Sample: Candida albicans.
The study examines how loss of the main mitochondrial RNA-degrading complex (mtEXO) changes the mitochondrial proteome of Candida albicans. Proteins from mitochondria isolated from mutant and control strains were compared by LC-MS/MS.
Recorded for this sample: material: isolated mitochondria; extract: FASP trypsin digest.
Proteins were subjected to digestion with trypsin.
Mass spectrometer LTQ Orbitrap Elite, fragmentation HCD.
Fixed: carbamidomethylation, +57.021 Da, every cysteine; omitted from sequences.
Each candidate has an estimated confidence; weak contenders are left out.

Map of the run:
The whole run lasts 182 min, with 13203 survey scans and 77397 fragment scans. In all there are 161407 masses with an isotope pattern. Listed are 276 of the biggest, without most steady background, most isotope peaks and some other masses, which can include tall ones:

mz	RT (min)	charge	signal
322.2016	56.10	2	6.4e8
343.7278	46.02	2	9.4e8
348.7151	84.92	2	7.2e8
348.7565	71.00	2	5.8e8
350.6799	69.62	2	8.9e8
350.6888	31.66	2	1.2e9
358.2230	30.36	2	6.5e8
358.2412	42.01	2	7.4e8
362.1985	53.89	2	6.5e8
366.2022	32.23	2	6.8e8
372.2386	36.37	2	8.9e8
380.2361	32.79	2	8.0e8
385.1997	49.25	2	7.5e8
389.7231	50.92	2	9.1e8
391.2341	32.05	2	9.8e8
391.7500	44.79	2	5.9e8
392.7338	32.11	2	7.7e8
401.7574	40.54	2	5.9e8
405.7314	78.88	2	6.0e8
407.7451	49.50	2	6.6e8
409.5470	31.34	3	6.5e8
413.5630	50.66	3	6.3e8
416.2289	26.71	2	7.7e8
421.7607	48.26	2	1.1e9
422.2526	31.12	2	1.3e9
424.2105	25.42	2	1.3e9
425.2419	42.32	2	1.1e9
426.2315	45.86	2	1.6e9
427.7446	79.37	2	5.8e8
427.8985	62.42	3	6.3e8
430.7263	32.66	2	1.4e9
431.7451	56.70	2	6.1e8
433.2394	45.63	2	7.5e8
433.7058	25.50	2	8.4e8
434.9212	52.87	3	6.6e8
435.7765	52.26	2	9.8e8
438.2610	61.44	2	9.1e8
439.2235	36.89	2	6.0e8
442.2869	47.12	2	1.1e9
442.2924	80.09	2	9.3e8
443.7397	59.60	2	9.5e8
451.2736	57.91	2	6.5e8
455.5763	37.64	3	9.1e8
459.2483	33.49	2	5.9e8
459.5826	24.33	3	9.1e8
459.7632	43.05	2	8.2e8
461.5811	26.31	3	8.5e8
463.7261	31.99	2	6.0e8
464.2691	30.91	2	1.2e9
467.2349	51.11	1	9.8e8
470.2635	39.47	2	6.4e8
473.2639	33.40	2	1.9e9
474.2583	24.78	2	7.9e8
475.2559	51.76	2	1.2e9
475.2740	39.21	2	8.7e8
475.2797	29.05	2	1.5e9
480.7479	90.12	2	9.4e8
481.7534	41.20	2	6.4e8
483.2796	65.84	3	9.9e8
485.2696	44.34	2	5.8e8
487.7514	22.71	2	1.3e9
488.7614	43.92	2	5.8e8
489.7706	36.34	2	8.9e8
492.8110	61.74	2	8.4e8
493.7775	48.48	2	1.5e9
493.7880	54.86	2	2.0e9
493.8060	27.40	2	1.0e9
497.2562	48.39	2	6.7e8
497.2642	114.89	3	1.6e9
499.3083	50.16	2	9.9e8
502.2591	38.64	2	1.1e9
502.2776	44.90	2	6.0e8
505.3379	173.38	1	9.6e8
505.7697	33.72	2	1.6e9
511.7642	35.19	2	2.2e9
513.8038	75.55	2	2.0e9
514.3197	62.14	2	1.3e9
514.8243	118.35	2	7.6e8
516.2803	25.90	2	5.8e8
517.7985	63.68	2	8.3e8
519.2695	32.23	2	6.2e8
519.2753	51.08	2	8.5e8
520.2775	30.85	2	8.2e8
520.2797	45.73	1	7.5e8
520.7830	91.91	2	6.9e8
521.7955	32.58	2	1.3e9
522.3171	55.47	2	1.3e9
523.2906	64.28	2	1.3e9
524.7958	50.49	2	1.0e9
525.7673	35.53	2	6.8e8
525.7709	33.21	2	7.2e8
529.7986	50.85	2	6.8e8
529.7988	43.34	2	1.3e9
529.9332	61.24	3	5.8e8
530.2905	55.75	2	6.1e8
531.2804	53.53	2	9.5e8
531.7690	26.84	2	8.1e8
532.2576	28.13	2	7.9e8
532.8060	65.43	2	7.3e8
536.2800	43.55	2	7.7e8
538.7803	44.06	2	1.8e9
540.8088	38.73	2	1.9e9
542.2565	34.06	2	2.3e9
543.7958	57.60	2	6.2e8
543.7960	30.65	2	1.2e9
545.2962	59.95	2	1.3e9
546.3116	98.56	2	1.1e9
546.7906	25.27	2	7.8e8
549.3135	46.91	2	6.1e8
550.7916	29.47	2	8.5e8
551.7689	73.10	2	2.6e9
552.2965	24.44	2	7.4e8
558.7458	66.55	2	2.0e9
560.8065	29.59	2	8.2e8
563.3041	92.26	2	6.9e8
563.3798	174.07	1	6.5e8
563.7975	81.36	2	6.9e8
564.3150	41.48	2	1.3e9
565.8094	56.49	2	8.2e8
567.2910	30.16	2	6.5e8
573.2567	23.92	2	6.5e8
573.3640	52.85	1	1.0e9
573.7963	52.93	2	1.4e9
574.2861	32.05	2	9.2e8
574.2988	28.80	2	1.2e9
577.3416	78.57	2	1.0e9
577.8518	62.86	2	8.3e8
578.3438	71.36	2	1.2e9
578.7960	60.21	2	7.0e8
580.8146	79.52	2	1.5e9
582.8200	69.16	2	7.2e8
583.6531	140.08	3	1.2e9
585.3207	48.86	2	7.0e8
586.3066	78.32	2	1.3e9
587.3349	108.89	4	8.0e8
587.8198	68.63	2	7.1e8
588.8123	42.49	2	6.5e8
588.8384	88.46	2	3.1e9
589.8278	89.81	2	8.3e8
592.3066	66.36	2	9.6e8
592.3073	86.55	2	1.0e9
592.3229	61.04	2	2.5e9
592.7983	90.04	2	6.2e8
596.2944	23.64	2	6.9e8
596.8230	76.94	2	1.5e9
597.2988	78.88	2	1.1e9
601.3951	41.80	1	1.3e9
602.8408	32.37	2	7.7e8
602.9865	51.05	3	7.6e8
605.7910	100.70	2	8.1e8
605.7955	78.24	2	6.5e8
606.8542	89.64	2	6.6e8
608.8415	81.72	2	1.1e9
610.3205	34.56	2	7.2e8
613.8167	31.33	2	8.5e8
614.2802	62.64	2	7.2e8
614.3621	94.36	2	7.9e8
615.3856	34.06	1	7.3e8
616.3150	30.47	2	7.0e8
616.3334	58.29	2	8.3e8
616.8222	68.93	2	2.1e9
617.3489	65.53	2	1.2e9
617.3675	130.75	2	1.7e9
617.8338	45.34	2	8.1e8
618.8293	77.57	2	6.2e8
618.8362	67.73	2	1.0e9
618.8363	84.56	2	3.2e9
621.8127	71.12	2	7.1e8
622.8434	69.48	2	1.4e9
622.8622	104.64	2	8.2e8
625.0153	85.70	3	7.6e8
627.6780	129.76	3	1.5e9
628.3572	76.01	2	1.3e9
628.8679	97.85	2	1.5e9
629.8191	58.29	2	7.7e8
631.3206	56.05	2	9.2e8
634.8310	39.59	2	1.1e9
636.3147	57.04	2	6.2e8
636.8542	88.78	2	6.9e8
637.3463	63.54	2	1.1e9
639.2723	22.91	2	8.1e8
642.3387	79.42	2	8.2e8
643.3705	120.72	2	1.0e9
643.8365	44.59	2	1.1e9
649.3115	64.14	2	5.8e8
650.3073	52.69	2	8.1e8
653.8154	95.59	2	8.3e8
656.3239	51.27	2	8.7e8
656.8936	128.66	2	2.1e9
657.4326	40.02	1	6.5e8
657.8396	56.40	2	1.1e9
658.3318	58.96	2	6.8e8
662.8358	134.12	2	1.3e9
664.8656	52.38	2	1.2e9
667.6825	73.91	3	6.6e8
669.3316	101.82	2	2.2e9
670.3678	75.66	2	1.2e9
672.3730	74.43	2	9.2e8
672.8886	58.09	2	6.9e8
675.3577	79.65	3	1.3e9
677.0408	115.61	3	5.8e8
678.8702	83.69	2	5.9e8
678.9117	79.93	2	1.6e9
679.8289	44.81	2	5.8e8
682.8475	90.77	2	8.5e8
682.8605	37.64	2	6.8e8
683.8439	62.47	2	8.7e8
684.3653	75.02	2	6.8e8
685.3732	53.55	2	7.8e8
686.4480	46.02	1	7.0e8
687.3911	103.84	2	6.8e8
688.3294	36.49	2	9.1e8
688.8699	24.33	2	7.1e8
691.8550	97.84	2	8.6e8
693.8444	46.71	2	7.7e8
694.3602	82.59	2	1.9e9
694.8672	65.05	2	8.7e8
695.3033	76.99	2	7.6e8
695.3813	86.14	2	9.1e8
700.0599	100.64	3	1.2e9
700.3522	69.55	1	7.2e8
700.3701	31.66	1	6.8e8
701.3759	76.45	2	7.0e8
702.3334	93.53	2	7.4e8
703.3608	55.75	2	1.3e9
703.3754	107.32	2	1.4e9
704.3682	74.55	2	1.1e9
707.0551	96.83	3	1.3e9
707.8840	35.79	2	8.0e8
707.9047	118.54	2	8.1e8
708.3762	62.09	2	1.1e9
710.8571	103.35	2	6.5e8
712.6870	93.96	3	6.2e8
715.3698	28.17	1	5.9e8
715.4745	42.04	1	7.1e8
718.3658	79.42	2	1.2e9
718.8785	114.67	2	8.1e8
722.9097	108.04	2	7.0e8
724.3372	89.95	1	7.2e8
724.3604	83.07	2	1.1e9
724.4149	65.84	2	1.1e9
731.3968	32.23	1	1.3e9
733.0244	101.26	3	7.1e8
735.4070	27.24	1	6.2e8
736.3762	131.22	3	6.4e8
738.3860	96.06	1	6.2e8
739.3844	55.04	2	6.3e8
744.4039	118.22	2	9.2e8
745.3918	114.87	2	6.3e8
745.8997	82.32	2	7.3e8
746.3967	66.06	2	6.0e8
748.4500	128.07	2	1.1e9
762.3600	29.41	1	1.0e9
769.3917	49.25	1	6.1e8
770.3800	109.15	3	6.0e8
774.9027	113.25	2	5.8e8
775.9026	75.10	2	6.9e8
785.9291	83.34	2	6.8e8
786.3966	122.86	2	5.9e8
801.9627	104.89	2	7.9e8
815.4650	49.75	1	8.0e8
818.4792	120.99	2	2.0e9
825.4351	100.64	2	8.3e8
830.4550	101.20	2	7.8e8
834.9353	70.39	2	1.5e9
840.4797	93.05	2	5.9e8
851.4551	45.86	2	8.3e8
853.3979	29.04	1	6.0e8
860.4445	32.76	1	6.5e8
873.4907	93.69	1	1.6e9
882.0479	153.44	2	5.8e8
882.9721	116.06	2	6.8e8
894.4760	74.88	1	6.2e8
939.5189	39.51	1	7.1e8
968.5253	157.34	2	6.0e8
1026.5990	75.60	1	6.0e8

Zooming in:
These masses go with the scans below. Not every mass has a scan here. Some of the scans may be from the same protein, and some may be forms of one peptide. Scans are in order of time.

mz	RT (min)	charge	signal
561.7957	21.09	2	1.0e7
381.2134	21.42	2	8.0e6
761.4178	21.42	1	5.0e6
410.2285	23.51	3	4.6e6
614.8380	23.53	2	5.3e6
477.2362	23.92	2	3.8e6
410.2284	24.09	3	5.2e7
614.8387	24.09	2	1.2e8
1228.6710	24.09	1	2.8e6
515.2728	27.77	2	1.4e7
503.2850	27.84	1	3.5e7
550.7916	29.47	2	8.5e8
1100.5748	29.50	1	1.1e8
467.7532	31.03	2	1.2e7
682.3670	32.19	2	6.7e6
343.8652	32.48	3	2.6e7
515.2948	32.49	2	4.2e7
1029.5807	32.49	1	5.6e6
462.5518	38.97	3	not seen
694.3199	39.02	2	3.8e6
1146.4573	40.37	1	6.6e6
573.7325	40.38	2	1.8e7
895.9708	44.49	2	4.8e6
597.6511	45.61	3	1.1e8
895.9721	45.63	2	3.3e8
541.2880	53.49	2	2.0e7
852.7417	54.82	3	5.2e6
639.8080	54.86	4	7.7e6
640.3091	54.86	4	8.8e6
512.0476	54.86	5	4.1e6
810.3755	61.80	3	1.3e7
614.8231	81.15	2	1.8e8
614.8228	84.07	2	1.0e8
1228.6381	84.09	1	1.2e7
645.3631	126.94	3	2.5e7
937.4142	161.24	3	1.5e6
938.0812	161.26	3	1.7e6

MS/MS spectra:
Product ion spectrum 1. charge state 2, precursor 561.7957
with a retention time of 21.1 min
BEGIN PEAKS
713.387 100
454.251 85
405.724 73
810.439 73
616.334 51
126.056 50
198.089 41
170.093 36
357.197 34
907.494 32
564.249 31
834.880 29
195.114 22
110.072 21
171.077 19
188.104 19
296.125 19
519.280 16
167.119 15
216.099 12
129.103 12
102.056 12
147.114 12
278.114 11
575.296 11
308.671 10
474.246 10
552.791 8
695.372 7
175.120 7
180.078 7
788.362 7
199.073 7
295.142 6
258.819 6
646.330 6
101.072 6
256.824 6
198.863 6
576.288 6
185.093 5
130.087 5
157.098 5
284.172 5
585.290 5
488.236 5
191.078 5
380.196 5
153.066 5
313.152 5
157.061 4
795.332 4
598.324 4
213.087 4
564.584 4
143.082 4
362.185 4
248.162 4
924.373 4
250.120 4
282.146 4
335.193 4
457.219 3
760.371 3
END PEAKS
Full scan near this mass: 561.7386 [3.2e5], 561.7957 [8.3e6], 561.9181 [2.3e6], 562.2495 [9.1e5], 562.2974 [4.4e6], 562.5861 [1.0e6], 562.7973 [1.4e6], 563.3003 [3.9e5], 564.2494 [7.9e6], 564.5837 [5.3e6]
Labelled peaks:
101.072  a1
129.103  y1-H2O
130.087  y1-NH3
147.114  y1
157.098  int. SP-CO
167.119  int. PP-CO
185.093  int. SP
188.104  a2
195.114  int. PP
198.089  b2-H2O
199.073  b2-NH3
216.099  b2
248.162  y2
282.146  int. SPP
295.142  b3-H2O
296.125  b3-NH3
308.671  y6^2+
313.152  b3
335.193  y3
357.197  y7^2+
405.724  y8^2+
454.251  y9^2+
519.280  y5
552.791  precursor-H2O^2+
598.324  y6-H2O
616.334  y6
695.372  y7-H2O
713.387  y7
810.439  y8
907.494  y9
Matches:
1) QSPPPPPSSTK - firm, 99%
From: Lipid-binding protein (PIL1, A0A1D8PDD1)

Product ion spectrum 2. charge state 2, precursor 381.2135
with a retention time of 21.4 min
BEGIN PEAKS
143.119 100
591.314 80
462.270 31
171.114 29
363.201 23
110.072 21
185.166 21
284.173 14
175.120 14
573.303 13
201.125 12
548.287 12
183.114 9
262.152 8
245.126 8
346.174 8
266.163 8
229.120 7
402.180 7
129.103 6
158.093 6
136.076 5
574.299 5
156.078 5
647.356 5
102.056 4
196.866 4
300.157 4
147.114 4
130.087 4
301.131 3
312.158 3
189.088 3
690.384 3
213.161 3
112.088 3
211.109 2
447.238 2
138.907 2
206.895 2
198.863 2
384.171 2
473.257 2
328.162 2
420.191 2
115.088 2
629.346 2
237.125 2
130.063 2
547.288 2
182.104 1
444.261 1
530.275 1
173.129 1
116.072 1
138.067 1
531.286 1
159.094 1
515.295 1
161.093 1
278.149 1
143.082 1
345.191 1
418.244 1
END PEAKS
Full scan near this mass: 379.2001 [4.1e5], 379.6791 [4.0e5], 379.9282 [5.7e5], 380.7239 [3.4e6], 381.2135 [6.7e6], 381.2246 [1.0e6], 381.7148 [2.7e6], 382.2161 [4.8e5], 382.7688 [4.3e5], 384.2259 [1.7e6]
Labelled peaks:
102.056  imm. E
112.088  imm. R-NH3
143.119  a2
158.093  y1-NH3
161.093  int. TS-CO
171.114  b2
173.129  int. VT-CO
175.120  y1
183.114  int. VT-H2O
189.088  int. TS
201.125  int. VT
211.109  int. VE-H2O
229.120  int. VE
245.126  y2-NH3
262.152  y2
300.157  b3
345.191  y3-H2O
346.174  y3-NH3
363.201  y3
444.261  y4-H2O
462.270  y4
573.303  y5-H2O
591.314  y5
690.384  y6
Matches:
1) AVEVTSR - firm, 99%
From: Lipid-binding protein (PIL1, A0A1D8PDD1)

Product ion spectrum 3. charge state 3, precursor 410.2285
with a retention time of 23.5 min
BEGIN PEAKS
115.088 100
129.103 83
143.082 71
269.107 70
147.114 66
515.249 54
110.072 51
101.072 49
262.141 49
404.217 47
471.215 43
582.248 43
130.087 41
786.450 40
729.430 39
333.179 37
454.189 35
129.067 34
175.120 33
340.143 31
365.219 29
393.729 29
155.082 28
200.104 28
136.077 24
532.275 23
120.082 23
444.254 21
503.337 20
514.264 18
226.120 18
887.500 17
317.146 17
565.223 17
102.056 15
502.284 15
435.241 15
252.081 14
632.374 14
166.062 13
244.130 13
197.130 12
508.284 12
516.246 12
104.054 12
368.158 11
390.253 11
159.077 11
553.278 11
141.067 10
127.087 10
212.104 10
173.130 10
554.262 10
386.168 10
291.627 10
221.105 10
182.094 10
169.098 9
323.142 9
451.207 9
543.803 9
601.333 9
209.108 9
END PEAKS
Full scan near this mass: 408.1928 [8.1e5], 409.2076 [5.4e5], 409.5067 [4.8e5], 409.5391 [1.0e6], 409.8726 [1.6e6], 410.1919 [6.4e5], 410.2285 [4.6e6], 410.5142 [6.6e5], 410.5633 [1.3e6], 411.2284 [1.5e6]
Labelled peaks:
102.056  imm. E
115.088  a2
129.103  y1-H2O
130.087  y1-NH3
143.082  b2
147.114  y1
200.104  int. AAG
365.219  y6^2+
390.253  y3
393.729  y7^2+
444.254  y8^2+
503.337  y4
508.284  y10^2+
543.803  y11^2+
632.374  y5
729.430  y6
786.450  y7
887.500  y8
Matches:
1) AAAGATGPELSRK - firm, 99%
From: Lipid-binding protein (PIL1, A0A1D8PDD1)

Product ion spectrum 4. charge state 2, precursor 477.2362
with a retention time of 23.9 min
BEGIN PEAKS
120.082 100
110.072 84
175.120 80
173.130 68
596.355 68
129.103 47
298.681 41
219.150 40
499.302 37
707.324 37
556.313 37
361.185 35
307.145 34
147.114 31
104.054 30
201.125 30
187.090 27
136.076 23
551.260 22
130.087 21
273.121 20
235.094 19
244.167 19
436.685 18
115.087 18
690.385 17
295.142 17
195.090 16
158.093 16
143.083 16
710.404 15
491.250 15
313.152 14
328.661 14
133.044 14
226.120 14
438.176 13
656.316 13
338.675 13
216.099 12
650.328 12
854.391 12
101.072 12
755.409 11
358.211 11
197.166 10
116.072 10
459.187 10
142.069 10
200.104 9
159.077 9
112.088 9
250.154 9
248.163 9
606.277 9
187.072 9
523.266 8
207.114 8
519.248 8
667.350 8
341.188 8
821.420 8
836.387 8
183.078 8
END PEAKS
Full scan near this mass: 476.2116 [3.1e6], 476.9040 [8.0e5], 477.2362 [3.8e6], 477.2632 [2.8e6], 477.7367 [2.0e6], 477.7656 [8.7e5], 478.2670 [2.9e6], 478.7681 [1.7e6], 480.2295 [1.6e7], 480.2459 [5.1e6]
Labelled peaks:
101.072  imm. Q
120.082  imm. F
129.103  y1-H2O
130.087  y1-NH3
147.114  y1
219.150  a2
248.163  y2
358.211  y3-H2O
491.250  y4
606.277  y5
707.324  y6
836.387  y7-H2O
854.391  y7
Matches:
1) VFTDDQTK - firm, 99%
From: Vacuolar protein sorting-associated protein 28 (VPS28, Q59SD1)

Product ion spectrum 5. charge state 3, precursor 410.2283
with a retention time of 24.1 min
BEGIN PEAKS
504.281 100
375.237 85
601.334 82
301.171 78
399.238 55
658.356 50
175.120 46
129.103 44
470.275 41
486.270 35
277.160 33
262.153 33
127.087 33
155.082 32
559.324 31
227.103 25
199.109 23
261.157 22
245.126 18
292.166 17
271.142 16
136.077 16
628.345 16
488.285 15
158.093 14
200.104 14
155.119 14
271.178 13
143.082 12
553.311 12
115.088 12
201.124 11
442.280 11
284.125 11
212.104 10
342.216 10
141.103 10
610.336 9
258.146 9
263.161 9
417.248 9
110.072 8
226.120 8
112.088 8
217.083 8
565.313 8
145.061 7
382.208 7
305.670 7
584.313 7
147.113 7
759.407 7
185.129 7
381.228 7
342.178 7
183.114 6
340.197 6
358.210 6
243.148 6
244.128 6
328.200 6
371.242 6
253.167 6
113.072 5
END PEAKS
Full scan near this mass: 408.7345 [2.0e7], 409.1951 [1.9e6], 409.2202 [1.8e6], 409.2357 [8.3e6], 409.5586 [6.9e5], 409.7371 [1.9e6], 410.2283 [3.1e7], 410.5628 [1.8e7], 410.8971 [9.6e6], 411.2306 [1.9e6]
Labelled peaks:
112.088  imm. R-NH3
115.088  int. AA-CO
127.087  b3-H2O^2+
143.082  int. AA
155.082  int. GP
158.093  y1-NH3
175.120  y1
183.114  b2-NH3
199.109  int. PE-CO
200.104  int. AAG
201.124  int. LS
227.103  int. PE
244.128  y4-NH3^2+
245.126  y2-NH3
253.167  b3-H2O
262.153  y2
271.142  int. AAAG
271.178  b3
277.160  b7-H2O^2+
284.125  int. GPE
292.166  y5-H2O^2+
301.171  y5^2+
305.670  b8-H2O^2+
342.216  b4
358.210  y3-NH3
371.242  a5
375.237  y3
381.228  b5-H2O
382.208  b5-NH3
399.238  b5
442.280  a6
470.275  b6
486.270  y4-H2O
504.281  y4
553.311  b7-H2O
584.313  y5-NH3
601.334  y5
610.336  b8-H2O
628.345  b8
658.356  y6
759.407  y7
Matches:
1) KAAAGATGPELSR - firm, 99%
From: Lipid-binding protein (PIL1, A0A1D8PDD1)

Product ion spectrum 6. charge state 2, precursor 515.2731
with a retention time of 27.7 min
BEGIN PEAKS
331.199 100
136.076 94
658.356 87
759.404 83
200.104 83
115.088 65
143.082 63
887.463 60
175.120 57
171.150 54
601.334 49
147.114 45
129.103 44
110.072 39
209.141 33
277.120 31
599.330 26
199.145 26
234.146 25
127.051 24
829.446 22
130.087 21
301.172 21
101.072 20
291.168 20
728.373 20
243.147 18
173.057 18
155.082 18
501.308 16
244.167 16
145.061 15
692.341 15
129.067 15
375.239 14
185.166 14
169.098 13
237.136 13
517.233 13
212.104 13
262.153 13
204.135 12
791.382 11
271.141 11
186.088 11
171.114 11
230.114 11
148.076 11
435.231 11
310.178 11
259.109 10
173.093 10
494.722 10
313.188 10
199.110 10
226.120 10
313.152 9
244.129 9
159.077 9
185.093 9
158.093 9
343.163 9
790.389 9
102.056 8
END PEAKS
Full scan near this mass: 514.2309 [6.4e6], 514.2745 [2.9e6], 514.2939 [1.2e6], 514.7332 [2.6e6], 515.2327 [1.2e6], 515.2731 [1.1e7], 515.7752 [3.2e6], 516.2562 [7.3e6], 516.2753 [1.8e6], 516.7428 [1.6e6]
Compared with scan 5, the neutral mass is about 199.13 Da lighter. Recurring here: that scan's y1, y2, y3, y5, y5^2+, y6 and y7. Shifted by that mass: that scan's b4 to 143.082 (b2 here), b5 to 200.104 (b3 here), b6 to 271.141 (b4 here).
Labelled peaks:
102.056  imm. E
115.088  a2
143.082  b2
158.093  y1-NH3
175.120  y1
200.104  b3
212.104  int. GAT-H2O
230.114  int. GAT
243.147  a4
262.153  y2
271.141  b4
301.172  y5^2+
375.239  y3
435.231  y9-H2O^2+
601.334  y5
658.356  y6
759.404  y7
887.463  y9
Matches:
1) AAGATGPELSR - firm, 99%
From: Lipid-binding protein (PIL1, A0A1D8PDD1)

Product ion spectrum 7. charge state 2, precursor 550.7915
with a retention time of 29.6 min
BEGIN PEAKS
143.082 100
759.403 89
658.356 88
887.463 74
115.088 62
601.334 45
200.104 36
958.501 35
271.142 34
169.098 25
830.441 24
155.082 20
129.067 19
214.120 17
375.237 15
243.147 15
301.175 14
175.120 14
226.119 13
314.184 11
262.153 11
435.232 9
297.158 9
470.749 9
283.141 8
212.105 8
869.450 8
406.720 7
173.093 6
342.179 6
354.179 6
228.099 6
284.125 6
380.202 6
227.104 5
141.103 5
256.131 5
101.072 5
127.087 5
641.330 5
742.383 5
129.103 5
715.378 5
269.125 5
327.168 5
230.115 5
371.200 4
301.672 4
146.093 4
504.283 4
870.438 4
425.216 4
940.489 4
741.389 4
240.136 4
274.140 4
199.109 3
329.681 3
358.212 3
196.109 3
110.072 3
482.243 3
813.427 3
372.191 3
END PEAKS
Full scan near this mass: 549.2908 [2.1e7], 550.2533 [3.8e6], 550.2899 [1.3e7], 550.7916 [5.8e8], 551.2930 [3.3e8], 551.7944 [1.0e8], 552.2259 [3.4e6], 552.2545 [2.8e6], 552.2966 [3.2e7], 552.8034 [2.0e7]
Compared with scan 6, the neutral mass is about 71.04 Da heavier. Shared peaks include scan 6's b2, y1, y2, y3, y5, y6, y7 and y9. Moved by the same mass: that scan's b3 to 271.142 (b4 here), b4 to 342.179 (b5 here).
Labelled peaks:
101.072  int. AG-CO
115.088  a2
127.087  int. GP-CO
129.067  int. AG
143.082  b2
155.082  int. GP
173.093  int. AT
175.120  y1
196.109  b3-H2O
199.109  int. PE-CO
200.104  int. AAG
212.105  int. GAT-H2O
214.120  b3
227.104  int. PE
230.115  int. GAT
243.147  a4
256.131  int. TGP
262.153  y2
271.142  b4
284.125  int. GPE
314.184  a5
327.168  int. ATGP
329.681  y6^2+
342.179  b5
358.212  y3-NH3
371.200  y7-H2O^2+
375.237  y3
380.202  y7^2+
406.720  y8-H2O^2+
425.216  b6-H2O
435.232  y9-H2O^2+
470.749  y10-H2O^2+
482.243  b7-H2O
504.283  y4
601.334  y5
641.330  y6-NH3
658.356  y6
741.389  y7-H2O
742.383  y7-NH3
759.403  y7
830.441  y8
869.450  y9-H2O
870.438  y9-NH3
887.463  y9
940.489  y10-H2O
958.501  y10
Matches:
1) AAAGATGPELSR - firm, 99%
From: Lipid-binding protein (PIL1, A0A1D8PDD1)

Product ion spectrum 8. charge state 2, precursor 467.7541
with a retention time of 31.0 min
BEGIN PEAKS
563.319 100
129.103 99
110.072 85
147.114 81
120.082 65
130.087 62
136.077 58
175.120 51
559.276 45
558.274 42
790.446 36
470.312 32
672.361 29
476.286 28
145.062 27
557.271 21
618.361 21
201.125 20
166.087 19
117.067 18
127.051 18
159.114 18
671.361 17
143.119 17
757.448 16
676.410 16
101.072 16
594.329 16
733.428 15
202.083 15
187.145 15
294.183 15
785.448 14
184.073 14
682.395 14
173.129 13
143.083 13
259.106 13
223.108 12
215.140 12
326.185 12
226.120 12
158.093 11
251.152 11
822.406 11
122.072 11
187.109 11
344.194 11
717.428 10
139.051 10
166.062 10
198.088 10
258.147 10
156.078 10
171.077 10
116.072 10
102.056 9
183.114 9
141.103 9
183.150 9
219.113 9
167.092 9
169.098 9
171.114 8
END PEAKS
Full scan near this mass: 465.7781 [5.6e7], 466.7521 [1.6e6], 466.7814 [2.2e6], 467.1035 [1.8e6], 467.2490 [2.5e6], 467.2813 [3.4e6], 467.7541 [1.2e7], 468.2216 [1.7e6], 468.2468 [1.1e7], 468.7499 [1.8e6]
Labelled peaks:
117.067  a2
127.051  b2-H2O
145.062  b2
158.093  y1-NH3
175.120  y1
184.073  b3-H2O
202.083  b3
258.147  int. GLS
259.106  b4
476.286  y4
563.319  y5
676.410  y6
733.428  y7
790.446  y8
Matches:
1) GSGGLSSTIR - firm, 99%
From: Lipid-binding protein (PIL1, A0A1D8PDD1)

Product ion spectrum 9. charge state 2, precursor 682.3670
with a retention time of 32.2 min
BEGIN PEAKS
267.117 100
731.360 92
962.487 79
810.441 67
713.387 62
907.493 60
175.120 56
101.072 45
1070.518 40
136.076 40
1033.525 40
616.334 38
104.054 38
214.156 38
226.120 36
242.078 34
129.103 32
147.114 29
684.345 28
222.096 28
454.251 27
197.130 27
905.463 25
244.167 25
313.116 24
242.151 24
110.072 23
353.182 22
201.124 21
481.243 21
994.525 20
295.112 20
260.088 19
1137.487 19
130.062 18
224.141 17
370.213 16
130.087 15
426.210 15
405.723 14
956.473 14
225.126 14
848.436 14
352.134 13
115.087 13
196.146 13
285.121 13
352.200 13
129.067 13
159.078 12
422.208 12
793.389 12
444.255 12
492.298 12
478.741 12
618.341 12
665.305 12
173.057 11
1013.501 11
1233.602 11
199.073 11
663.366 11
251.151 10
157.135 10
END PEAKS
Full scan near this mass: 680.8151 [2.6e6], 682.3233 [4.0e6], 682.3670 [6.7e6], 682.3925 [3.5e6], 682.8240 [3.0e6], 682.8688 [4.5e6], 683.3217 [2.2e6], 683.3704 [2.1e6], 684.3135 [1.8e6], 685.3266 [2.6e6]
Compared with scan 1, this peptide measures about 241.14 Da heavier. The peaks in common include scan 1's y1, y6, y7, y8, y8^2+, y9 and y9^2+.
Labelled peaks:
101.072  a1
129.103  y1-H2O
130.087  y1-NH3
147.114  y1
214.156  a2
224.141  b2-H2O
225.126  b2-NH3
242.151  b2
352.200  b3-H2O
353.182  b3-NH3
370.213  b3
405.723  y8^2+
454.251  y9^2+
616.334  y6
618.341  y12^2+
713.387  y7
810.441  y8
907.493  y9
994.525  y10
Matches:
1) QLQSPPPPPSSTK - firm, 99%
From: Lipid-binding protein (PIL1, A0A1D8PDD1)

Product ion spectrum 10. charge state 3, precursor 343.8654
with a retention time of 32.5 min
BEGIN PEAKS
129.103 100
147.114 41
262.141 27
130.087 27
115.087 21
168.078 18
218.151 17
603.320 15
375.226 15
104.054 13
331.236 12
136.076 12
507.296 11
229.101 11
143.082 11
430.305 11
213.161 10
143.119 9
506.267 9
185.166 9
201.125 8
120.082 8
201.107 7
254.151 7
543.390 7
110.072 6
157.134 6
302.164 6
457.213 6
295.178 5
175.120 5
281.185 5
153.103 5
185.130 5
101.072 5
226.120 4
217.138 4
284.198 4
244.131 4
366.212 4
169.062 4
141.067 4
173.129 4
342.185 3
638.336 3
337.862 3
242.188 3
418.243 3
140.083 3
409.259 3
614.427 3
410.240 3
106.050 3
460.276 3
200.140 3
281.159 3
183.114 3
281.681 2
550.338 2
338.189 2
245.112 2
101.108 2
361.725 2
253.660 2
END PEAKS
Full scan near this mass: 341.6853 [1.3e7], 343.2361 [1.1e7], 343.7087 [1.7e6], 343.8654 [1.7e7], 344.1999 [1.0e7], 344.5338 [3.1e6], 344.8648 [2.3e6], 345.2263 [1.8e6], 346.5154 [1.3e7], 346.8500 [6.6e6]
Labelled peaks:
101.072  a1
101.108  imm. K
104.054  imm. M
129.103  y1-H2O
130.087  y1-NH3
147.114  y1
168.078  b2-H2O
169.062  b2-NH3
244.131  y2-H2O
245.112  y2-NH3
253.660  b5-H2O^2+
254.151  b5-NH3^2+
262.141  y2
281.159  b3-H2O
302.164  y5^2+
337.862  precursor-H2O^3+
338.189  precursor-NH3^3+
342.185  int. PML
366.212  y6^2+
375.226  y3
409.259  b4-H2O
410.240  b4-NH3
457.213  int. PMLD
506.267  y4
507.296  b5-NH3
603.320  y5
638.336  b6-NH3
Matches:
1) QGIKPMLDK - firm, 99%
From: Mitochondrial distribution and morphology protein 35 (MDM35, A0A8H6BZY9)
Likely co-fragmented peptide: AAIVIAK, charge 2, m/z 343.24; its peaks: b2 143.082, y2 218.151, y3 331.236, y4 430.305, y5 543.390, y6 614.427

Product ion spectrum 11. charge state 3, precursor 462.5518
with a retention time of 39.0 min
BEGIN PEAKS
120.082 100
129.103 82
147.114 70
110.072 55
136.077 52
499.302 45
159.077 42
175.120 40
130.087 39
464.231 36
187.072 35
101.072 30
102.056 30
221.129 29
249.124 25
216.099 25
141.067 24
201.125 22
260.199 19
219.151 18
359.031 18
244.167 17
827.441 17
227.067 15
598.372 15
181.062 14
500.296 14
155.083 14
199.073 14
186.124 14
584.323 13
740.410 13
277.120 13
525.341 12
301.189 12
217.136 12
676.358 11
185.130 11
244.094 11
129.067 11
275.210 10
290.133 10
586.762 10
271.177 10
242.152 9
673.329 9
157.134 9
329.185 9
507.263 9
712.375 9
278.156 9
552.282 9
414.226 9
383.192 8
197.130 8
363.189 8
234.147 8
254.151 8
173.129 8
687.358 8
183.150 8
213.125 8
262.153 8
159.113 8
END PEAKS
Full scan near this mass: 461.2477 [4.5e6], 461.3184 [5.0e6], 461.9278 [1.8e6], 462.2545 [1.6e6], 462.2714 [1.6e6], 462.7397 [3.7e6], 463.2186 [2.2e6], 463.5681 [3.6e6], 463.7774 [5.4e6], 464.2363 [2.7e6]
Labelled peaks:
101.072  imm. Q
102.056  a1
110.072  imm. H
120.082  imm. F
129.103  y1-H2O
130.087  y1-NH3
147.114  y1
227.067  b2-H2O
260.199  y2
507.263  y8^2+
Matches:
1) EDQPFDHQEIK - tentative, 45%
From: a variant or close relative of Mitochondrial distribution and morphology protein 35 (MDM35, A0A8H6BZY9), if the peptide is right

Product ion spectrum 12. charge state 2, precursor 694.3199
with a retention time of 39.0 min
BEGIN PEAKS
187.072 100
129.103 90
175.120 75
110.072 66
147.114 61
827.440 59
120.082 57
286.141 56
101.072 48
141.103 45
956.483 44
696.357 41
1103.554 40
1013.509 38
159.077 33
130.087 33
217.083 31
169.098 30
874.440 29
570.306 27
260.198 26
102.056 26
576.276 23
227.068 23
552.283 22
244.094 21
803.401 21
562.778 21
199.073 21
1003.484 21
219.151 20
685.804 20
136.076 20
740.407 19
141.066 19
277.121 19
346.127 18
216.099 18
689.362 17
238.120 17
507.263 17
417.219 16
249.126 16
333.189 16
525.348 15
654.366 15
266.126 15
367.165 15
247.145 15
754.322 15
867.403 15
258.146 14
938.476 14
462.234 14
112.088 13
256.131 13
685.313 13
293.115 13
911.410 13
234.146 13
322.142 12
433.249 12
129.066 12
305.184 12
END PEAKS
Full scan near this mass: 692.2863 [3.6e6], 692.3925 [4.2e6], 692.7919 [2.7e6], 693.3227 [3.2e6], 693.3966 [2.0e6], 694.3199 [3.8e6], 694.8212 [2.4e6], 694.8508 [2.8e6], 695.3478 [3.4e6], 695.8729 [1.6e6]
Labelled peaks:
101.072  imm. Q
102.056  a1
110.072  imm. H
120.082  imm. F
129.103  y1-H2O
130.087  y1-NH3
147.114  y1
217.083  a2
227.068  b2-H2O
260.198  y2
346.127  a3
507.263  y8^2+
562.778  y9-H2O^2+
654.366  y5
754.322  int. PFDHQE
1013.509  y8
Matches:
1) EDQ(deam)PFDHQEIK isolated at M+1 - speculative, 30%
2) EDQPFDHQEIK isolated at M+2 - speculative, 15%
The 1 Da shift has two readings: isotope or deamidation.
From: a variant or close relative of Mitochondrial distribution and morphology protein 35 (MDM35, A0A8H6BZY9), if the peptide is right

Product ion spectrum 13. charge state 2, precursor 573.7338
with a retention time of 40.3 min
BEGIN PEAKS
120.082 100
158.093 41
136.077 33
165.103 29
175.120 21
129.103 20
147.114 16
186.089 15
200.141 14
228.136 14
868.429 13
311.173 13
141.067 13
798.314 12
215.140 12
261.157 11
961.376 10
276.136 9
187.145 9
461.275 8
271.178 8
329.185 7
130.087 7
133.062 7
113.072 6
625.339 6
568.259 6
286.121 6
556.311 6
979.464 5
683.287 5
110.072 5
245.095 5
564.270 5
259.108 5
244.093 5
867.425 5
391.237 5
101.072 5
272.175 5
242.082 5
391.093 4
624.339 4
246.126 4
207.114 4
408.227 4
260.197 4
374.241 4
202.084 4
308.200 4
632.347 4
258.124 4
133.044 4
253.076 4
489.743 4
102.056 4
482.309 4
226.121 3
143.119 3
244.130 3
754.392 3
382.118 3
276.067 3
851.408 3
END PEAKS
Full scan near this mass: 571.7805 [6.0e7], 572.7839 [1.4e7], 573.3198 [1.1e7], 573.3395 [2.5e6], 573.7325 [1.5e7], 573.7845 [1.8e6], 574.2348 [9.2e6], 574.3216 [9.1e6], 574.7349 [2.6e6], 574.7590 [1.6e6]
Labelled peaks:
120.082  imm. F
129.103  y1-H2O
130.087  y1-NH3
133.044  imm. C(cam)
136.077  imm. Y
147.114  y1
158.093  a2
186.089  b2
244.130  y2-NH3
261.157  y2
276.067  int. DC
391.093  int. DDC
408.227  y3
568.259  y4
683.287  y5
798.314  y6
961.376  y7
Matches:
1) NAYDDCFNK - firm, 99%
From: Mitochondrial distribution and morphology protein 35 (MDM35, A0A8H6BZY9)

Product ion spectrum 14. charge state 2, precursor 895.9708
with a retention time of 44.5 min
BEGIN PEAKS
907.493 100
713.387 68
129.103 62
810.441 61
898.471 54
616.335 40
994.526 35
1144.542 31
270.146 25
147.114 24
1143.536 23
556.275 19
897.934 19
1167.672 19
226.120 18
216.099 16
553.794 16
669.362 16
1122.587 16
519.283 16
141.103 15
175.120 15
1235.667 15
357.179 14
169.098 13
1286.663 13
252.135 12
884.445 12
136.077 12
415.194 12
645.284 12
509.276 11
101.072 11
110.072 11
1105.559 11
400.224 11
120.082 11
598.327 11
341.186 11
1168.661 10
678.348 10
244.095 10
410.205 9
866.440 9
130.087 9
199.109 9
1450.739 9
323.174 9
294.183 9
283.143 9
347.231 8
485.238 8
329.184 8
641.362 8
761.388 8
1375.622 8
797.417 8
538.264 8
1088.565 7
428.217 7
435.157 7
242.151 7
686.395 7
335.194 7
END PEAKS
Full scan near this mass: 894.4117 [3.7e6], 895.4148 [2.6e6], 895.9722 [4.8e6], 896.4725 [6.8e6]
Against scan 9, this peptide measures about 427.21 Da heavier. Recurring here: scan 9's y1, y6, y7, y8, y9 and y10. Moved by the same mass: scan 9's b2 to 669.362 (b7 here), b3 to 797.417 (b8 here).
Labelled peaks:
101.072  imm. Q
129.103  y1-H2O
130.087  y1-NH3
141.103  a2
147.114  y1
169.098  b2
199.109  int. PT
216.099  int. SQ
242.151  a3
252.135  b3-H2O
270.146  b3
323.174  b4-H2O
329.184  int. SQL
335.194  y3
341.186  b4
357.179  int. PTAS
400.224  a5
410.205  b5-H2O
428.217  b5
485.238  int. PTASQ
519.283  y5
538.264  b6-H2O
556.275  b6
598.327  y6-H2O
616.335  y6
641.362  a7
669.362  b7
713.387  y7
797.417  b8
810.441  y8
866.440  b9-H2O
884.445  b9
907.493  y9
994.526  y10
1105.559  y11-NH3
1122.587  y11
1235.667  y12
Matches:
1) APTASQLQSPPPPPSSTK - firm, 99%
From: Lipid-binding protein (PIL1, A0A1D8PDD1)
Likely co-fragmented peptide: GNKDTEPSDTAYSGAFK, charge 2, m/z 894.42; its peaks: y2 294.183, b4 415.194, y5 509.276, b6 645.284, y11 1143.536

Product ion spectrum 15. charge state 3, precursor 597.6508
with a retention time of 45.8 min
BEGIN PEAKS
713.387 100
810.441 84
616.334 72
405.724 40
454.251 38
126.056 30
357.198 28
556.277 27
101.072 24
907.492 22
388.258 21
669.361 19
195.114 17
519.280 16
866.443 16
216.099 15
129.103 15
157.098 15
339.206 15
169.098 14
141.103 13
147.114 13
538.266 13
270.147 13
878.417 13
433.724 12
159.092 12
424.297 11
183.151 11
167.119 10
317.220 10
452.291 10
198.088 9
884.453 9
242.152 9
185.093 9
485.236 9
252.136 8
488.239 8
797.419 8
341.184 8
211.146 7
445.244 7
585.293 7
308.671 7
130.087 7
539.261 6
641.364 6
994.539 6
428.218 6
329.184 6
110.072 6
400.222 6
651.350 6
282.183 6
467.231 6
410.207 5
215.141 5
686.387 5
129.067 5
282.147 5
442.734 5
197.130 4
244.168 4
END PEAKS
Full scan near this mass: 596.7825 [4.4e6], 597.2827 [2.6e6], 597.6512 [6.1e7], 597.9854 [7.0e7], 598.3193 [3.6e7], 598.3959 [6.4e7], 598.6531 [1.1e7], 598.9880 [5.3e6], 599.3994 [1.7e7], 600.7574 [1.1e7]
The same neutral mass as scan 14, at another charge. Shared peaks include that scan's b8, b9, y1, y5, y6, y7, y8 and y9.
Labelled peaks:
101.072  imm. Q
129.103  y1-H2O
130.087  y1-NH3
141.103  a2
147.114  y1
157.098  int. SP-CO
167.119  int. PP-CO
169.098  b2
185.093  int. SP
195.114  int. PP
198.088  int. SQ-H2O
216.099  int. SQ
242.152  a3
252.136  b3-H2O
270.147  b3
282.147  int. SPP
308.671  y6^2+
329.184  int. SQL
341.184  b4
357.198  y7^2+
400.222  a5
405.724  y8^2+
410.207  b5-H2O
428.218  b5
445.244  y9-H2O^2+
454.251  y9^2+
485.236  int. PTASQ
519.280  y5
538.266  b6-H2O
556.277  b6
616.334  y6
641.364  a7
651.350  b7-H2O
669.361  b7
713.387  y7
797.419  b8
810.441  y8
866.443  b9-H2O
884.453  b9
907.492  y9
Matches:
1) APTASQLQSPPPPPSSTK - firm, 99%
From: Lipid-binding protein (PIL1, A0A1D8PDD1)

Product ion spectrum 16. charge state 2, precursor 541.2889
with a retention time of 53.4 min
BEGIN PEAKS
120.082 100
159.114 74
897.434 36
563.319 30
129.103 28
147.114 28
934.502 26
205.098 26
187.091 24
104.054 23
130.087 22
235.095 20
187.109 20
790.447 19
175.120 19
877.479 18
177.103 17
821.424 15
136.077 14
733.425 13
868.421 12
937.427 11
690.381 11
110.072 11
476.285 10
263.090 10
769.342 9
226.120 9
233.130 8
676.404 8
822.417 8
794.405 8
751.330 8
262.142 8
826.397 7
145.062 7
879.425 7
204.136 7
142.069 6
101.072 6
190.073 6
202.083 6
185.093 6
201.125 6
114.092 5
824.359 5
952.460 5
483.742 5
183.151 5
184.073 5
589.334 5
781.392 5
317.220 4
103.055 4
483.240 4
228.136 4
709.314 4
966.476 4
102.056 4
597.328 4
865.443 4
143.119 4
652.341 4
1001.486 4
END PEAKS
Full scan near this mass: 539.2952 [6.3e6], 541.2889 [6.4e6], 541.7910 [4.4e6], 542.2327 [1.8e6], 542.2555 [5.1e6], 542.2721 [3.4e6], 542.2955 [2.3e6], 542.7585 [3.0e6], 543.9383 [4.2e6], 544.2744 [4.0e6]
Against scan 8, the neutral mass is about 147.07 Da heavier. Recurring here: scan 8's y1, y4, y5, y6, y7 and y8.
Labelled peaks:
120.082  imm. F
175.120  y1
177.103  a2
184.073  int. GSG-H2O
202.083  int. GSG
205.098  b2
228.136  int. GGL
476.285  y4
563.319  y5
676.404  y6
733.425  y7
790.447  y8
877.479  y9
934.502  y10
Matches:
1) FGSGGLSSTIR - firm, 99%
From: Lipid-binding protein (PIL1, A0A1D8PDD1)

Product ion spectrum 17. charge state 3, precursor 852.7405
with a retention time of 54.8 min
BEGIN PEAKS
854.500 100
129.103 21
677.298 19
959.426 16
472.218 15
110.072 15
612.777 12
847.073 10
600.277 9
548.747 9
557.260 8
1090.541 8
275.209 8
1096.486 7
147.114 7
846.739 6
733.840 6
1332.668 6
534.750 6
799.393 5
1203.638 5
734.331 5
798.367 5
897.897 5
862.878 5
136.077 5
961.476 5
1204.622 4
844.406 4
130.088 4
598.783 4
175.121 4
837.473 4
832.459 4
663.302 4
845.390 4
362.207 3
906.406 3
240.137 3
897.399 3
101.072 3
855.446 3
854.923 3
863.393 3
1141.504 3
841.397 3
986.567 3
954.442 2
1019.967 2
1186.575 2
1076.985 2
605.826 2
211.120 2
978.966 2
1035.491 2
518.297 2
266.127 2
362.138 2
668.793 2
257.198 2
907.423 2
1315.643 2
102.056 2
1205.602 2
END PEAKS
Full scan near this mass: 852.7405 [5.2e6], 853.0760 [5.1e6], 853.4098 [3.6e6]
Labelled peaks:
101.072  imm. Q
102.056  imm. E
110.072  imm. H
129.103  y1-H2O
130.088  y1-NH3
147.114  y1
211.120  b2-NH3
257.198  y2-H2O
266.127  int. HQ
275.209  y2
472.218  b4
518.297  y4
548.747  b9^2+
600.277  b5
612.777  b10^2+
668.793  b11-NH3^2+
677.298  b11^2+
733.840  b12^2+
798.367  b13^2+
799.393  y13^2+
832.459  y7
844.406  b7
846.739  precursor-H2O^3+
847.073  precursor-NH3^3+
862.878  b14^2+
897.399  b15-H2O^2+
897.897  b15-NH3^2+
906.406  b15^2+
954.442  b16-NH3^2+
959.426  b8
978.966  y16^2+
1019.967  b17^2+
1076.985  b18^2+
1090.541  y9
1096.486  b9
1141.504  b19^2+
1203.638  y10
1315.643  y11-NH3
1332.668  y11
Matches:
1) AREDQPFDHQEIEESLNNEKK - firm, 99%
From: Mitochondrial distribution and morphology protein 35 (MDM35, A0A8H6BZY9)

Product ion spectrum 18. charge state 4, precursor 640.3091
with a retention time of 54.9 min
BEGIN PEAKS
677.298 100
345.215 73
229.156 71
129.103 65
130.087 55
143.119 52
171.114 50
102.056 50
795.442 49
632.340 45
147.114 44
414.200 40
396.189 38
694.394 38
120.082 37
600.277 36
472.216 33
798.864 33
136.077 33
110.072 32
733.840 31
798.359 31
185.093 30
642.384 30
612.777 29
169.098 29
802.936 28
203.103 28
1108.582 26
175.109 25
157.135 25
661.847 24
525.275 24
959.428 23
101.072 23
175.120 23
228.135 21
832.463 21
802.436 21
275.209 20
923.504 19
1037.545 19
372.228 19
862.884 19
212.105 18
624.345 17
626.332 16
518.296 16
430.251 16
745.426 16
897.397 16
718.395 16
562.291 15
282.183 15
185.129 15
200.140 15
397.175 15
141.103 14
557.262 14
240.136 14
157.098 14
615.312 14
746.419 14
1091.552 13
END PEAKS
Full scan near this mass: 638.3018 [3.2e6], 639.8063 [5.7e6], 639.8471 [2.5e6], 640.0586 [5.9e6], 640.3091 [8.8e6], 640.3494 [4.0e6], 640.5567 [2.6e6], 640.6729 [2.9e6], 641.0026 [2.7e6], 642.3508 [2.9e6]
Labelled peaks:
101.072  imm. Q
102.056  imm. E
110.072  imm. H
120.082  imm. F
129.103  y1-H2O
130.087  y1-NH3
147.114  y1
275.209  y2
472.216  b4
518.296  y4
600.277  b5
612.777  b10^2+
615.312  y5-NH3
632.340  y5
677.298  b11^2+
733.840  b12^2+
745.426  y6
798.359  b13^2+
798.864  b13^2+ isotope
832.463  y7
862.884  b14^2+
897.397  b15-H2O^2+
959.428  b8
Matches:
1) AREDQPFDHQEIEESLNNEKK isolated at M+2 - firm, 99%
From: Mitochondrial distribution and morphology protein 35 (MDM35, A0A8H6BZY9)

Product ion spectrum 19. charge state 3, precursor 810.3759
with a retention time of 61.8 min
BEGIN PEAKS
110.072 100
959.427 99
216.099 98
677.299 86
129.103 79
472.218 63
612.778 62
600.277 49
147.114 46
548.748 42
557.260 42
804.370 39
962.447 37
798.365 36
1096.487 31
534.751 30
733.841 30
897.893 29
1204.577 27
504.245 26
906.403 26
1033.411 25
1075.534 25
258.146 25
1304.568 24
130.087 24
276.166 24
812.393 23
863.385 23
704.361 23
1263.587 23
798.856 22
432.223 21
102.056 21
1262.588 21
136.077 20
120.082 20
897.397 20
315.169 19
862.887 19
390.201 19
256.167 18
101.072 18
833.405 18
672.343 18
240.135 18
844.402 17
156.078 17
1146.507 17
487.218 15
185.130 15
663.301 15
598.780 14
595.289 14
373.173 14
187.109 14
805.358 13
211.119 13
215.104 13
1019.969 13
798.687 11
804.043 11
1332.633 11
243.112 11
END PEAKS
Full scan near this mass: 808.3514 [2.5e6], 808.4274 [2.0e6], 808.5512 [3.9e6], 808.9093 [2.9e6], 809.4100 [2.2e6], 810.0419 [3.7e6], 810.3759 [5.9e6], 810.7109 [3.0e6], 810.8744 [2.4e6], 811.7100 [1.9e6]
Labelled peaks:
101.072  imm. Q
102.056  imm. E
110.072  imm. H
120.082  imm. F
129.103  y1-H2O
130.087  y1-NH3
147.114  y1
211.119  b2-NH3
258.146  y2-H2O
315.169  int. SLN
373.173  y3-NH3
390.201  y3
472.218  b4
487.218  y4-NH3
504.245  y4
548.748  b9^2+
600.277  b5
612.778  b10^2+
677.299  b11^2+
704.361  y6
733.841  b12^2+
798.365  b13^2+
804.043  precursor-H2O^3+
804.370  precursor-NH3^3+
833.405  y7
844.402  b7
862.887  b14^2+
863.385  b14^2+ isotope
897.397  b15-H2O^2+
897.893  b15-NH3^2+
906.403  b15^2+
959.427  b8
962.447  y8
1019.969  b17^2+
1075.534  y9
1096.487  b9
1204.577  y10
1332.633  y11
Matches:
1) AREDQPFDHQEIEESLNNEK isolated at M+1 - firm, 99%
From: Mitochondrial distribution and morphology protein 35 (MDM35, A0A8H6BZY9)

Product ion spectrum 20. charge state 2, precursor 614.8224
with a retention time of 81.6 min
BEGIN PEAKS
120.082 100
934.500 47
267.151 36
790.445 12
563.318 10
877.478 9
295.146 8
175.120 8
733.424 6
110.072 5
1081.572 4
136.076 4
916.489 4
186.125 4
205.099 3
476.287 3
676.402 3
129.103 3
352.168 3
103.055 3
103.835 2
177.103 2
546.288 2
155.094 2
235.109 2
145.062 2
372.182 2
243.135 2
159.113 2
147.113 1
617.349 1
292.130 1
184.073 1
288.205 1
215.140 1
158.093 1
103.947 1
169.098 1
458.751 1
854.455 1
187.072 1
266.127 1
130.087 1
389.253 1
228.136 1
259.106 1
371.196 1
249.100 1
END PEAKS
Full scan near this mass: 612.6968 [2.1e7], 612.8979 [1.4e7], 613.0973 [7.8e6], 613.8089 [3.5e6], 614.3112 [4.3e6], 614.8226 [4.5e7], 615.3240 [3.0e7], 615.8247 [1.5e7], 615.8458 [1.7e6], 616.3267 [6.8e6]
Against scan 16, the neutral mass is about 147.07 Da heavier. The peaks in common include scan 16's y1, y4, y5, y6, y7, y8, y9 and y10. Shifted by that mass: that scan's b2 to 352.168 (b3 here).
Labelled peaks:
120.082  imm. F
145.062  int. GS
158.093  y1-NH3
175.120  y1
177.103  int. FG-CO
205.099  int. FG
215.140  int. TI
228.136  int. GGL
259.106  int. GSGG
267.151  a2
288.205  y2
292.130  int. FGS
295.146  b2
352.168  b3
389.253  y3
458.751  y10-H2O^2+
476.287  y4
546.288  y5-NH3
563.318  y5
676.402  y6
733.424  y7
790.445  y8
877.478  y9
916.489  y10-H2O
934.500  y10
1081.572  y11
Matches:
1) FFGSGGLSSTIR - firm, 99%
From: Lipid-binding protein (PIL1, A0A1D8PDD1)

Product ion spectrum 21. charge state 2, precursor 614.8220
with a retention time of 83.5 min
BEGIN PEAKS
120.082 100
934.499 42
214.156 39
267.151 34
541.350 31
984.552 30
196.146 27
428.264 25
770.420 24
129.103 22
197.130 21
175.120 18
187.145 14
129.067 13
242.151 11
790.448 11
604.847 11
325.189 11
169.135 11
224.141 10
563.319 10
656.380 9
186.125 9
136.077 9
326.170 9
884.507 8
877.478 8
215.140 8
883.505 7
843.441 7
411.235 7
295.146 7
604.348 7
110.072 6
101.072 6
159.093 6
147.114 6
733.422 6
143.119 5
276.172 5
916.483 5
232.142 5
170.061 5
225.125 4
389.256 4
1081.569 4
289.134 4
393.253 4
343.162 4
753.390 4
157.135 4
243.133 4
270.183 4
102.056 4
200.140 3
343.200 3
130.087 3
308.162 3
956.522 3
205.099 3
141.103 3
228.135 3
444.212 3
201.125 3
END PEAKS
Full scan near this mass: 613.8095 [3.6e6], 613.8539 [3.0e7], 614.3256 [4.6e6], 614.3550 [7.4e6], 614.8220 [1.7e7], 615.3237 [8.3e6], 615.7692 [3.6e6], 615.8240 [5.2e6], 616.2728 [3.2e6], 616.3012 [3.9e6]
The same precursor as scan 20, but 2 min later. Shared peaks include that scan's y1, y3, y5, y7, y8, y9, y10 and y11.
Labelled peaks:
120.082  imm. F
175.120  y1
228.135  int. GGL
267.151  a2
295.146  b2
389.256  y3
563.319  y5
733.422  y7
790.448  y8
877.478  y9
916.483  y10-H2O
934.499  y10
1081.569  y11
Matches:
1) FFGSGGLSSTIR - firm, 99%
From: Lipid-binding protein (PIL1, A0A1D8PDD1)

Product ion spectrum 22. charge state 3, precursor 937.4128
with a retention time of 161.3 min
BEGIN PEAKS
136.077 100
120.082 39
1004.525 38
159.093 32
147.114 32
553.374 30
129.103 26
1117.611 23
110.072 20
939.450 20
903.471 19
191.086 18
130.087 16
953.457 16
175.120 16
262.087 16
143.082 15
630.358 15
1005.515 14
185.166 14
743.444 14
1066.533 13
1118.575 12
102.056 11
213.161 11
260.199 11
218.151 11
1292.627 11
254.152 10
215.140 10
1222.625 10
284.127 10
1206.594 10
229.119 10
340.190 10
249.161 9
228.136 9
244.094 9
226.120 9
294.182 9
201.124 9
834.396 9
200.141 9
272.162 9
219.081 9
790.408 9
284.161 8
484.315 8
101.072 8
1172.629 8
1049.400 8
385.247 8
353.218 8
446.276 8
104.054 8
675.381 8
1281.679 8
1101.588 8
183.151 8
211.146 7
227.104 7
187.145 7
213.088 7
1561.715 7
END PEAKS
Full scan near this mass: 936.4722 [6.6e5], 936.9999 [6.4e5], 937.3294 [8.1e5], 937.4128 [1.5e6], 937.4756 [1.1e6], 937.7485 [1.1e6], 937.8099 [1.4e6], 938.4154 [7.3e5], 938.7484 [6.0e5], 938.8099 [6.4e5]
Labelled peaks:
102.056  imm. E
104.054  imm. M
120.082  imm. F
129.103  y1-H2O
130.087  y1-NH3
136.077  imm. Y
147.114  y1
159.093  imm. W
187.145  int. IT-CO
191.086  a2
200.141  y2-H2O
201.124  y2-NH3
215.140  int. IT
218.151  y2
219.081  b2
228.136  int. IN
244.094  int. EN
262.087  int. CT
630.358  y6
743.444  y7
903.471  y8
1004.525  y9
1117.611  y10
Matches:
1) SMENECTEFWDTYITCINANLAK - good, 90%
From: Mitochondrial distribution and morphology protein 35 (MDM35, A0A8H6BZY9)

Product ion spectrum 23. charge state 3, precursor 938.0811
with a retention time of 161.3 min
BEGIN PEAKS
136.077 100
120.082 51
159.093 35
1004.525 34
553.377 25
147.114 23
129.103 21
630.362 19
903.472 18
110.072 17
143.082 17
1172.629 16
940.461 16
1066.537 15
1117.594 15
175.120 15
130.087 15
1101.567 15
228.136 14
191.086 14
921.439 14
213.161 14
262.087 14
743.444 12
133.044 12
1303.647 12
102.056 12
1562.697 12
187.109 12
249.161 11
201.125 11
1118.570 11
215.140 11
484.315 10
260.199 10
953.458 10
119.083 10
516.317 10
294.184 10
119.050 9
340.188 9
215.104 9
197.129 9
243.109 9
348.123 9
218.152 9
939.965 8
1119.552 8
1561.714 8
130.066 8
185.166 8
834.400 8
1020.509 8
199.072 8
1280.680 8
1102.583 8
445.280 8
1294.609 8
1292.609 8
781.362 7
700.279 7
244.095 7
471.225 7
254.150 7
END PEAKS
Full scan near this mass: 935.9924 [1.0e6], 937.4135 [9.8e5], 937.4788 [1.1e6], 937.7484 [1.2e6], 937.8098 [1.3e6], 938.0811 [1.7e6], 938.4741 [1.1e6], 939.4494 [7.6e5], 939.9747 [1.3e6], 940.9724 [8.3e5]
Labelled peaks:
102.056  imm. E
120.082  imm. F
129.103  y1-H2O
130.087  y1-NH3
133.044  imm. C(cam)
136.077  imm. Y
147.114  y1
159.093  imm. W
191.086  a2
197.129  int. IT-H2O
201.125  y2-NH3
215.140  int. IT
218.152  y2
228.136  int. IN
244.095  int. EN
262.087  int. CT
348.123  b3
445.280  y4
516.317  y5
630.362  y6
743.444  y7
903.472  y8
1004.525  y9
1280.680  y11
Matches:
1) SMENECTEFWDTYITCINANLAK isolated at M+2 - good, 95%
From: Mitochondrial distribution and morphology protein 35 (MDM35, A0A8H6BZY9)

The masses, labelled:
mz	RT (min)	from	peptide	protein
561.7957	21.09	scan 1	QSPPPPPSSTK	PIL1
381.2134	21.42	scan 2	AVEVTSR	PIL1
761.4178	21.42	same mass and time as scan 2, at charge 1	AVEVTSR	PIL1
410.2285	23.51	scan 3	AAAGATGPELSRK	PIL1
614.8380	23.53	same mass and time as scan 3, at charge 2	AAAGATGPELSRK	PIL1
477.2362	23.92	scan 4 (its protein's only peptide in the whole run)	VFTDDQTK	VPS28 (rests on one peptide)
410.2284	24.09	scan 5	KAAAGATGPELSR	PIL1
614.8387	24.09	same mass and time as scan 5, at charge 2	KAAAGATGPELSR	PIL1
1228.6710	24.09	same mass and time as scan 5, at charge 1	KAAAGATGPELSR	PIL1
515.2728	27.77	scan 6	AAGATGPELSR	PIL1
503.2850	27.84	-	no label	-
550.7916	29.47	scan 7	AAAGATGPELSR	PIL1
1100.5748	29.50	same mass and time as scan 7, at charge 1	AAAGATGPELSR	PIL1
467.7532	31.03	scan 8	GSGGLSSTIR	PIL1
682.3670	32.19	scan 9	QLQSPPPPPSSTK	PIL1
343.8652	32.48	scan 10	QGIKPMLDK	MDM35
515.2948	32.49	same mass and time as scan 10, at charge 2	QGIKPMLDK	MDM35
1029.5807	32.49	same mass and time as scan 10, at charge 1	QGIKPMLDK	MDM35
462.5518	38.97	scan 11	EDQPFDHQEIK (only a guess)	a variant or close relative of MDM35, if the peptide is right
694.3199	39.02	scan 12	EDQ(deam)PFDHQEIK isolated at M+1 (only a guess)	a variant or close relative of MDM35, if the peptide is right
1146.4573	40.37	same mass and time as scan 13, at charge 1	NAYDDCFNK	MDM35
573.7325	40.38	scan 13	NAYDDCFNK	MDM35
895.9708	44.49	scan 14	APTASQLQSPPPPPSSTK	PIL1
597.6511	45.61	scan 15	APTASQLQSPPPPPSSTK	PIL1
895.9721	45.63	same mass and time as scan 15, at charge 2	APTASQLQSPPPPPSSTK	PIL1
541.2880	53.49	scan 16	FGSGGLSSTIR	PIL1
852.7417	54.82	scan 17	AREDQPFDHQEIEESLNNEKK	MDM35
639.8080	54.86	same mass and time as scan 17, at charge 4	AREDQPFDHQEIEESLNNEKK	MDM35
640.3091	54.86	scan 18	AREDQPFDHQEIEESLNNEKK isolated at M+2	MDM35
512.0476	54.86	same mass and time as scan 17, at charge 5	AREDQPFDHQEIEESLNNEKK	MDM35
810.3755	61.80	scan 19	AREDQPFDHQEIEESLNNEK isolated at M+1	MDM35
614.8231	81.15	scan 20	FFGSGGLSSTIR	PIL1
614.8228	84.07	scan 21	FFGSGGLSSTIR	PIL1
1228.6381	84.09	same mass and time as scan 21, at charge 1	FFGSGGLSSTIR	PIL1
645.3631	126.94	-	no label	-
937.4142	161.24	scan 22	SMENECTEFWDTYITCINANLAK	MDM35
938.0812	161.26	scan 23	SMENECTEFWDTYITCINANLAK isolated at M+2	MDM35

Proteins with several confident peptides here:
- Scans 1, 2, 3, 5, 6, 7, 8, 9, 14, 15, 16, 20 and 21: 11 peptides of Lipid-binding protein (PIL1, A0A1D8PDD1). These scans cover residues 12-29, 32-57 and 71-77 of its 308 residues.
- Scans 10, 13, 17, 18, 19, 22 and 23: 5 peptides of Mitochondrial distribution and morphology protein 35 (MDM35, A0A8H6BZY9). These scans cover residues 18-26 and 37-89 of its 89 residues. Scans 11 and 12 may belong here too.